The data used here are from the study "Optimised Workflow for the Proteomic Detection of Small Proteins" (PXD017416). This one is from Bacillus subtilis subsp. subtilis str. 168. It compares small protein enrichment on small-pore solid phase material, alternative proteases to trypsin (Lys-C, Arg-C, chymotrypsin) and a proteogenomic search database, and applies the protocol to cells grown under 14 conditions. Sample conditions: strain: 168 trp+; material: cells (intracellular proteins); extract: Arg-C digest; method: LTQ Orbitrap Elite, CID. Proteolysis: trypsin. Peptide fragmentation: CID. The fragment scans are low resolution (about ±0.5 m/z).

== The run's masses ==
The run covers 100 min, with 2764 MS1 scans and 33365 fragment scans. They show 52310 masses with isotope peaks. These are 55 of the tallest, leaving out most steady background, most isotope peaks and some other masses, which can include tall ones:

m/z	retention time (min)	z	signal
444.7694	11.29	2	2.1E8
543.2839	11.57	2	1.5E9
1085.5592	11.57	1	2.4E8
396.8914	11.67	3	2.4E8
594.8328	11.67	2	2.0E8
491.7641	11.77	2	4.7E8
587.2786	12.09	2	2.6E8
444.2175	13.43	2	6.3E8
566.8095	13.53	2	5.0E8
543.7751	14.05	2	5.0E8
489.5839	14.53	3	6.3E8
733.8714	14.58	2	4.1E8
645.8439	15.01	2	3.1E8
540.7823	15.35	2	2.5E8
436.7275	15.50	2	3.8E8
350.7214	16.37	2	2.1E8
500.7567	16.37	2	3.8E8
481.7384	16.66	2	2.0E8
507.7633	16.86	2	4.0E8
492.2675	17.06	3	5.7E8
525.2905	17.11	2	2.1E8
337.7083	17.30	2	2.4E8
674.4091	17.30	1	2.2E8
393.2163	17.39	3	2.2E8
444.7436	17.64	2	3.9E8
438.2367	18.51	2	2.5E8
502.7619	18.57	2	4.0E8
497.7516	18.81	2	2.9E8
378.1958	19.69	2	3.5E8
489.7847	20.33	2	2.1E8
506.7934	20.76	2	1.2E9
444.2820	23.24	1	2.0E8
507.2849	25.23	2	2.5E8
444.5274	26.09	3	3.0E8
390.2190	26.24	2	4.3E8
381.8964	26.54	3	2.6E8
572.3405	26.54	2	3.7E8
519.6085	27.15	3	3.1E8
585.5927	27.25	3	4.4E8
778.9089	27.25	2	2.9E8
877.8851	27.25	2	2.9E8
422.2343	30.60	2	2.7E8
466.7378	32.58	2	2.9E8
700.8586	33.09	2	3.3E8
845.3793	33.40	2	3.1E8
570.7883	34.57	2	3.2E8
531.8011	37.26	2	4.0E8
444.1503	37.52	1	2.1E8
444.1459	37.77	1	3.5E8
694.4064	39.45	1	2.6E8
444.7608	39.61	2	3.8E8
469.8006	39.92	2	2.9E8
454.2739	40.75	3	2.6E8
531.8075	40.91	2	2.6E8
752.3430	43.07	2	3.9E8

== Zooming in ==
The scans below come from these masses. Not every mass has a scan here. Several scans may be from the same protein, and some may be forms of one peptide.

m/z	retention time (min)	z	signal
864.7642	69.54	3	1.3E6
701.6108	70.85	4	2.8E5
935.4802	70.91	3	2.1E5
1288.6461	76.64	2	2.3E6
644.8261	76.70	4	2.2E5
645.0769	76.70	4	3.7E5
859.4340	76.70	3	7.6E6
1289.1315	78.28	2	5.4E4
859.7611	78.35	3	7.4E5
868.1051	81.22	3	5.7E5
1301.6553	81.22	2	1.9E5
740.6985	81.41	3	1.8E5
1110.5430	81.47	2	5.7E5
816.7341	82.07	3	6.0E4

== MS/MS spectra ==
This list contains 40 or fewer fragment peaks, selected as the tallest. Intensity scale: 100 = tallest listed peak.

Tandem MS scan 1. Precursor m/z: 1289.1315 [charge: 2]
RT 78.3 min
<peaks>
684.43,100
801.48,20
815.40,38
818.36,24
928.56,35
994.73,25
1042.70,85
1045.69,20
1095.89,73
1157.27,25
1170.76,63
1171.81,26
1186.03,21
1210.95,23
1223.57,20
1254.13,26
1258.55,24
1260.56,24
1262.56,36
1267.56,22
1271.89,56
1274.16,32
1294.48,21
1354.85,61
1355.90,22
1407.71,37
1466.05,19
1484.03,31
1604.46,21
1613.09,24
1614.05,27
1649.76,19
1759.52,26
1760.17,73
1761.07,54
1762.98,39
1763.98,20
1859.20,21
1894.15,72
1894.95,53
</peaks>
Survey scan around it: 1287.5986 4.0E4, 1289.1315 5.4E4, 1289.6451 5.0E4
Sequence: TGNDAMEVFEQ(+0.98)ALKNIMPVLEVK [very high, 98%]
Protein: Small ribosomal subunit protein uS7 (rpsG, P21469)
Ion assignments: y6 at 684.43, y7 at 815.40, y8 at 928.56, y9 at 1042.70, y10 at 1170.76, y12 at 1354.85, y13 at 1484.03, y14 at 1613.09, y15 at 1760.17, y16 at 1859.20, y17^2 at 994.73, y19^2 at 1095.89, b8 at 818.36, b11 at 1223.57, b12 at 1294.48, b13 at 1407.71, b15 at 1649.76, b16 at 1762.98, b17 at 1894.15, b19^2 at 1045.69, y13-H2O at 1466.05, b8-NH3 at 801.48, y10+i at 1171.81, y12+i at 1355.90, y14+i at 1614.05, y15+i at 1761.07, b16+i at 1763.98

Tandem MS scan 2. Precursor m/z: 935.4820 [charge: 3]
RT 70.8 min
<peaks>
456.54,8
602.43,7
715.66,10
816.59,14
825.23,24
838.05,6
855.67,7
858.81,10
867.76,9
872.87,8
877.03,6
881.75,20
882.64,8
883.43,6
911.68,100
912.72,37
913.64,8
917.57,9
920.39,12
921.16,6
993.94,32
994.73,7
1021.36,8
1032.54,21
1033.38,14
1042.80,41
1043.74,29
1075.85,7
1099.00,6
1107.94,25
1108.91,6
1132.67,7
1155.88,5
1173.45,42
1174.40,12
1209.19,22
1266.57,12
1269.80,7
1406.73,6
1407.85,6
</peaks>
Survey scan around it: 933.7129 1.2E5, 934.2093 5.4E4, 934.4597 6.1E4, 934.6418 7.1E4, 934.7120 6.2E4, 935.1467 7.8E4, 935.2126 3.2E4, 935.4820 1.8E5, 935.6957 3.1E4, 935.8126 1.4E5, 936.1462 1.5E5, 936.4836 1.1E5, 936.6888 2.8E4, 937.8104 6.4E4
Relative to scan 1, the neutral mass is about 227.18 Da heavier. Shifted by that mass, divided by the ion's charge: that scan's y6 to 911.68 (y8 here), y7 to 1042.80 (y9 here), y8 to 1155.88 (y10 here), y9 to 1269.80 (y11 here), y19^2 to 1209.19 (y21^2 here).
Sequence: TGNDAMEVFEQ(+0.98)ALKNIMPVLEVKAR [moderate, 75%]; TGNDAMEVFEQALKN(+0.98)IMPVLEVKAR [very low, 15%]
Protein: Small ribosomal subunit protein uS7 (rpsG, P21469)
Ion assignments (best match): y5 at 602.43, y6 at 715.66, y8 at 911.68, y9 at 1042.80, y10 at 1155.88, y11 at 1269.80, y17^2 at 993.94, y20^2 at 1173.45, y21^2 at 1209.19, b15-H2O^2 at 816.59, y8^2 or y4-NH3 at 456.54, y8+i at 912.72

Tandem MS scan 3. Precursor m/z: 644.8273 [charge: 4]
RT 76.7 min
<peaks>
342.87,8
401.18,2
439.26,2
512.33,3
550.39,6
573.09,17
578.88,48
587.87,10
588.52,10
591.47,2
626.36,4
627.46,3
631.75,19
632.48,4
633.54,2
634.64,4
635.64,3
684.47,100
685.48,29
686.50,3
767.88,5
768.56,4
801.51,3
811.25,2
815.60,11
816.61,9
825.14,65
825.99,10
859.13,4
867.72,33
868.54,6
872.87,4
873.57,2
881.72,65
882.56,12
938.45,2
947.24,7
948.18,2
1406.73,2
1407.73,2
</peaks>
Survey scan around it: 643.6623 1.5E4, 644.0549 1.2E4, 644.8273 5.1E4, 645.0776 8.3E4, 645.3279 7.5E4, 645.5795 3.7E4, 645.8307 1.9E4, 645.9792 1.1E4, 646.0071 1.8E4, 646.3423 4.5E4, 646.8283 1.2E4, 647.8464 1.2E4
Sequence: TGNDAMEVFEQALKNIMPVLEVK [high, 90%]
Protein: Small ribosomal subunit protein uS7 (rpsG, P21469)
Ion assignments: y6 at 684.47, y6^2 at 342.87, y7 at 815.60, b13 at 1406.73, b14^2 at 767.88, b15^2 at 825.14, b16^2 at 881.72, b17^2 at 947.24, y6+i at 685.48, b13+i at 1407.73

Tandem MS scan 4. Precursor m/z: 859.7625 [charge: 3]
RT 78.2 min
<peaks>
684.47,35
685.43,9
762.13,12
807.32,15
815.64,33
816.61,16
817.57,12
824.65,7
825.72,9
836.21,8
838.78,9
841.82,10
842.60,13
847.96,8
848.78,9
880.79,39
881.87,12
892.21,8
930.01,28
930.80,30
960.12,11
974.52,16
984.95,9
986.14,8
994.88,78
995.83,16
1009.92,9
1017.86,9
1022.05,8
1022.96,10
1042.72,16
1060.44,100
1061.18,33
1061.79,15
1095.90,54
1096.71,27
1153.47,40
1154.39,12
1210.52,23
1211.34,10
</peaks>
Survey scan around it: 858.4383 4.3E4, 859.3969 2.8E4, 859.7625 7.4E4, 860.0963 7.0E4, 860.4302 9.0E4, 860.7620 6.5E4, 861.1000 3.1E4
The same neutral mass as scan 1, at another charge and at about the same time. The peaks in common include that scan's y6, y7, y9, y17^2 and y19^2.
Sequence: TGNDAMEVFEQ(+0.98)ALKNIMPVLEVK [moderate, 65%]; TGNDAMEVFEQALKN(+0.98)IMPVLEVK [very low, 30%]
Protein: Small ribosomal subunit protein uS7 (rpsG, P21469)
Ion assignments (best match): y6 at 684.47, y7 at 815.64, y9 at 1042.72, y15^2 at 880.79, y16^2 at 930.01, y17^2 at 994.88, y18^2 at 1060.44, y19^2 at 1095.90, y20^2 at 1153.47, y21^2 at 1210.52, b15^2 at 825.72, y14^2 or y21^3 at 807.32, y6+i at 685.43, y7+i at 816.61

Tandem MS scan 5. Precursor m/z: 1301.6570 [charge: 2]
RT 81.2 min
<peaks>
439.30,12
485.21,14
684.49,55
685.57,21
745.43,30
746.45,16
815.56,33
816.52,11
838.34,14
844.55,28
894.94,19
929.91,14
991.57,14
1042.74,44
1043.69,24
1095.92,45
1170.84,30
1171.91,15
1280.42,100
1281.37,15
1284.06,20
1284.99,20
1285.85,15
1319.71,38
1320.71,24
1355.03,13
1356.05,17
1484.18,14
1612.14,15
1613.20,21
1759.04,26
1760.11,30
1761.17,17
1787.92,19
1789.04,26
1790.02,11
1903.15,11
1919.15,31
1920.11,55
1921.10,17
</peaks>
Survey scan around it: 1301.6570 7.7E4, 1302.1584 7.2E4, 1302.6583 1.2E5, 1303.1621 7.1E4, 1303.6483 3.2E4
Compared with scan 3, the neutral mass is about 26.02 Da heavier. Shared peaks include scan 3's y6 and y7. Shifted by that mass, divided by the ion's charge: scan 3's b15^2 to 838.34.
Sequence: (+26.02)-TGNDAMEVFEQALKNIMPVLEVK [high, 85%]
Protein: Small ribosomal subunit protein uS7 (rpsG, P21469)
Ion assignments: y6 at 684.49, y7 at 815.56, y9 at 1042.74, y10 at 1170.84, y11 at 1284.06, y12 at 1355.03, y14 at 1612.14, y15 at 1759.04, y16^2 at 929.91, b5 at 485.21, b7 at 745.43, b8 at 844.55, b9 at 991.57, b12 at 1319.71, b15^2 at 838.34, b16 at 1787.92, b17 at 1919.15, y6+i at 685.57, b7+i at 746.45, y9+i at 1043.69, y10+i at 1171.91, y11+i at 1284.99, b12+i at 1320.71, y15+i at 1760.11, b16+i at 1789.04

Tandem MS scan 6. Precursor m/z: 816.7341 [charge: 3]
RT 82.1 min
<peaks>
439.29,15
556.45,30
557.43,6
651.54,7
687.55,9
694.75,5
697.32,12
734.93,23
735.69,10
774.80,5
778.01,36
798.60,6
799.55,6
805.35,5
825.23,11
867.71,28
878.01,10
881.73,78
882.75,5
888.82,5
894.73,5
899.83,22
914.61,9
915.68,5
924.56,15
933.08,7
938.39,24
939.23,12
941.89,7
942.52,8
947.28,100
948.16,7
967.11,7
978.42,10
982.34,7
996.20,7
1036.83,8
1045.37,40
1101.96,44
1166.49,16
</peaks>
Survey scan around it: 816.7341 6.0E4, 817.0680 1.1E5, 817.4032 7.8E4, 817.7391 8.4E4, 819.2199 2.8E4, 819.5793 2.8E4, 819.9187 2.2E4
Compared with scan 3, this peptide measures about 128.10 Da lighter. The peaks in common include scan 3's b15^2, b16^2 and b17^2. Shifted by that mass: scan 3's y6 to 556.45 (y5 here), y7 to 687.55 (y6 here).
Sequence: TGNDAMEVFEQALKNIMPVLEV [high, 85%]
Protein: Small ribosomal subunit protein uS7 (rpsG, P21469)
Ion assignments: y5 at 556.45, y6 at 687.55, y8 at 914.61, b15^2 at 825.23, b16^2 at 881.73, b17^2 at 947.28, b19^2 at 1045.37, b20^2 at 1101.96, b21^2 at 1166.49, b17-H2O^2 or b17-NH3^2 at 938.39, y5+i at 557.43, y8+i at 915.68

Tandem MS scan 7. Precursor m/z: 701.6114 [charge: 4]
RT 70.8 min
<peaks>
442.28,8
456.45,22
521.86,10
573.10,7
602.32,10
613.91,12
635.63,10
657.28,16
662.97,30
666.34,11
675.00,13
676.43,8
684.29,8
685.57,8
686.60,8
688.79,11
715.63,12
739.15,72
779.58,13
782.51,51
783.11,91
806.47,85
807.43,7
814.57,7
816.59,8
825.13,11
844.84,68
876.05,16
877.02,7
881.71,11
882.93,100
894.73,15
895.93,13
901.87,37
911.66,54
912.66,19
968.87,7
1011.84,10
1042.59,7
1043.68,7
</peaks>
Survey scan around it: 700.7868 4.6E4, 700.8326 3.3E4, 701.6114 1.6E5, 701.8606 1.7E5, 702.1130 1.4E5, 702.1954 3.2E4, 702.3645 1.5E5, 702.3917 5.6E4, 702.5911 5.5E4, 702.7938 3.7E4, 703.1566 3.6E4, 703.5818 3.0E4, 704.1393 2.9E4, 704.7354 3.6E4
Compared with scan 3, this peptide measures about 227.14 Da heavier. Shared peaks include scan 3's b15^2 and b16^2. Shifted by that mass: scan 3's y6 to 911.66 (y8 here), y7 to 1042.59 (y9 here).
Sequence: TGNDAMEVFEQALKNIMPVLEVKAR [very high, 99%]
Protein: Small ribosomal subunit protein uS7 (rpsG, P21469)
Ion assignments: y5 at 602.32, y6 at 715.63, y7 at 814.57, y8 at 911.66, y9 at 1042.59, y9^2 at 521.86, y11^2 at 635.63, y16^3 at 613.91, y17^3 at 662.97, y19^3 at 739.15, y21^3 at 806.47, y22^3 at 844.84, y23^3 at 882.93, y24^3 at 901.87, b15^2 at 825.13, b16^2 at 881.71, b5-NH3 at 442.28, b6-NH3 at 573.10, y20^3 or y14-H2O^2 at 782.51, y8+i at 912.66

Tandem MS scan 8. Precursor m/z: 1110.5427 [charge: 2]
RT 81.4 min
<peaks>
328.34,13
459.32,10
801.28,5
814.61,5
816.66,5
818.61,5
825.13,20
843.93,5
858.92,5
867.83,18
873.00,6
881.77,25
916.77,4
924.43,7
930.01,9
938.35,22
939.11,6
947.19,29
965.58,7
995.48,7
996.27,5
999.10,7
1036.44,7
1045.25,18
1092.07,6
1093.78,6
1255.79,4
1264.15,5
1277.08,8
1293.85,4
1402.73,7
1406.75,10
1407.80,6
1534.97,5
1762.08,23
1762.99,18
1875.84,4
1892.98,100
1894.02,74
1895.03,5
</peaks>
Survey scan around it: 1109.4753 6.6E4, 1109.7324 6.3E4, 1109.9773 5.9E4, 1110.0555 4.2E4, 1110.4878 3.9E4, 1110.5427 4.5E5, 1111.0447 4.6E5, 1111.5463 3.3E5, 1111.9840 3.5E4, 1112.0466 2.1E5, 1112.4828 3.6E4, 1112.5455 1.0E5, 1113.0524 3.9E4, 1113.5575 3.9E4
Against scan 6, this peptide measures about 228.11 Da lighter. The peaks in common include that scan's b15^2, b17^2 and b19^2. Moved by the same mass: that scan's y5 to 328.34 (y3 here).
Sequence: TGNDAMEVFEQALKNIMPVL [very high, 99%]
Protein: Small ribosomal subunit protein uS7 (rpsG, P21469)
Ion assignments: y3 at 328.34, y7 at 814.61, y11 at 1255.79, y15 at 1762.08, b8 at 818.61, b9 at 965.58, b12 at 1293.85, b13 at 1406.75, b14 at 1534.97, b15^2 at 825.13, b17 at 1892.98, b17^2 at 947.19, b19^2 at 1045.25, b8-NH3 at 801.28, b17-NH3 at 1875.84, b5 or y4 at 459.32, y15^2 or b16^2 at 881.77, b13+i at 1407.80, y15+i at 1762.99, b17+i at 1894.02

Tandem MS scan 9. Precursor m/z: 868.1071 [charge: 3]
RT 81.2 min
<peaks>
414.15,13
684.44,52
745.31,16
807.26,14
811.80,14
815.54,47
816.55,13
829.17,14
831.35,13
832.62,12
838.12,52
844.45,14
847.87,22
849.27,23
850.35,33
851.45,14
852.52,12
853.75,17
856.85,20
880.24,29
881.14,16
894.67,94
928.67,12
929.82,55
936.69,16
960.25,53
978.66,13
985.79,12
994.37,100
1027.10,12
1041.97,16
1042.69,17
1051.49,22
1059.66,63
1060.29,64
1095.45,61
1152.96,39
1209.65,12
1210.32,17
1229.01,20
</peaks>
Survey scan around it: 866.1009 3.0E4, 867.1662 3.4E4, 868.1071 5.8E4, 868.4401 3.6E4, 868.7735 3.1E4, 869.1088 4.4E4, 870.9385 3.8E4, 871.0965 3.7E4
The same neutral mass as scan 5, at another charge and at about the same time. Shared peaks include that scan's b7, b8, b15^2, y6, y7, y9 and y16^2.
Sequence: (+26.02)-TGNDAMEVFEQALKNIMPVLEVK [moderate, 75%]
Protein: Small ribosomal subunit protein uS7 (rpsG, P21469), if the peptide is right
Ion assignments: y6 at 684.44, y7 at 815.54, y8 at 928.67, y9 at 1042.69, y15^2 at 880.24, y16^2 at 929.82, y17^2 at 994.37, y18^2 at 1059.66, y19^2 at 1095.45, y20^2 at 1152.96, y21^2 at 1209.65, b4 at 414.15, b7 at 745.31, b8 at 844.45, b15^2 at 838.12, b16^2 at 894.67, b17^2 at 960.25, b15-H2O^2 at 829.17, y7+i at 816.55

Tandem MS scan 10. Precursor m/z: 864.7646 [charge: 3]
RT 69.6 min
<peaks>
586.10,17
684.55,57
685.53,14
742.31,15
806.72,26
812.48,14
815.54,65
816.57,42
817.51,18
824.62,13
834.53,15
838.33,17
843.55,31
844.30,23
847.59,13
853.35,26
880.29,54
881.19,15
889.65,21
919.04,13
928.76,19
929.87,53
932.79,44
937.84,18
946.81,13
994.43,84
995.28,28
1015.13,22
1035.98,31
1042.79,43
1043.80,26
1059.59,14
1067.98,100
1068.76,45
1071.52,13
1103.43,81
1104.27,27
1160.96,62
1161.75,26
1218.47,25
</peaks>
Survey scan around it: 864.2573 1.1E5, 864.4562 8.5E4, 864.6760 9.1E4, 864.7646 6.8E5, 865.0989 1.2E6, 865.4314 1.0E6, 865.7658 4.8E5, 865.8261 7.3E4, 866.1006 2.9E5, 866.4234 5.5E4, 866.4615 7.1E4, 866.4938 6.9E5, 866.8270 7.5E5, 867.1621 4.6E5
Against scan 3, the neutral mass is about 15.99 Da heavier. Shared peaks include scan 3's y6 and y7. Shifted by that mass, divided by the ion's charge: that scan's b16^2 to 889.65.
Sequence: TGNDAM(+15.99)EVFEQALKNIMPVLEVK [very high, 99%]
Protein: Small ribosomal subunit protein uS7 (rpsG, P21469)
Ion assignments: y6 at 684.55, y7 at 815.54, y8 at 928.76, y9 at 1042.79, y10^2 at 586.10, y13^2 at 742.31, y14^2 at 806.72, y15^2 at 880.29, y16^2 at 929.87, y17^2 at 994.43, y18^2 at 1067.98, y19^2 at 1103.43, y20^2 at 1160.96, y21^3 at 812.48, b8 at 834.53, b16^2 at 889.65, y6+i at 685.53, y7+i at 816.57, y9+i at 1043.80

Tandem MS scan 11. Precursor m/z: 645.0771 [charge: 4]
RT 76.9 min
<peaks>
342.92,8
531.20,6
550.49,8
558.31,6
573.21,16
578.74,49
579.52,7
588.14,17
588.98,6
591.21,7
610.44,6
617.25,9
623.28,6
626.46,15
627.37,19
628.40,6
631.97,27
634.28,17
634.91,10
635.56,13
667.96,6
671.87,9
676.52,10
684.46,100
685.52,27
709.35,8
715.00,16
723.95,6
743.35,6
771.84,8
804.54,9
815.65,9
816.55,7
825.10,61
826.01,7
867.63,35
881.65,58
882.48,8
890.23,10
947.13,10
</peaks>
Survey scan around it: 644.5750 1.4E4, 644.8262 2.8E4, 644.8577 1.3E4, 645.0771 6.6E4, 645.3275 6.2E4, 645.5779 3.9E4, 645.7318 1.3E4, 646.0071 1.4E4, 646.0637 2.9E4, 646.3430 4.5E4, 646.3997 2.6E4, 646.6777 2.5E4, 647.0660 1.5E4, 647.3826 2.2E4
Sequence: TGN(+0.98)DAMEVFEQALKNIMPVLEVK [very low, 35%]; TGNDAMEVFEQALKNIMPVLEVK via the M+1 peak [very low, 10%]
Protein: Small ribosomal subunit protein uS7 (rpsG, P21469), if the peptide is right
Ion assignments (best match): y6 at 684.46, y6^2 at 342.92, y7 at 815.65, b6 at 591.21, b15^2 at 825.10, b16^2 at 881.65, b6-H2O at 573.21, y6+i at 685.52

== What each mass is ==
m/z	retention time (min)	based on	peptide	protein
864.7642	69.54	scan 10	TGNDAM(+15.99)EVFEQALKNIMPVLEVK	rpsG
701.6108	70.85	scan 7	TGNDAMEVFEQALKNIMPVLEVKAR	rpsG
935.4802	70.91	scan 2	TGNDAMEVFEQ(+0.98)ALKNIMPVLEVKAR (site uncertain)	rpsG
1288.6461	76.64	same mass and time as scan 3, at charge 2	TGNDAMEVFEQALKNIMPVLEVK	rpsG
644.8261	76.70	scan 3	TGNDAMEVFEQALKNIMPVLEVK	rpsG
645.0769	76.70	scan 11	TGN(+0.98)DAMEVFEQALKNIMPVLEVK (only a guess)	rpsG, if the peptide is right
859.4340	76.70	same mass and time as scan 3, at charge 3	TGNDAMEVFEQALKNIMPVLEVK	rpsG
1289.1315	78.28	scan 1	TGNDAMEVFEQ(+0.98)ALKNIMPVLEVK	rpsG
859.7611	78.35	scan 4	TGNDAMEVFEQ(+0.98)ALKNIMPVLEVK (site uncertain)	rpsG
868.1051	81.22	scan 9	(+26.02)-TGNDAMEVFEQALKNIMPVLEVK (uncertain)	rpsG, if the peptide is right
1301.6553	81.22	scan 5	(+26.02)-TGNDAMEVFEQALKNIMPVLEVK	rpsG
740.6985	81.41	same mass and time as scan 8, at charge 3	TGNDAMEVFEQALKNIMPVL	rpsG
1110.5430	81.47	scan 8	TGNDAMEVFEQALKNIMPVL	rpsG
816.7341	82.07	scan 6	TGNDAMEVFEQALKNIMPVLEV	rpsG

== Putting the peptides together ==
- Scans 1, 2, 3, 4, 5, 6, 7, 8 and 10: 4 peptides of Small ribosomal subunit protein uS7 (rpsG, P21469). These scans cover residues 54-78 of its 156 residues. Scans 9 and 11 may belong here too.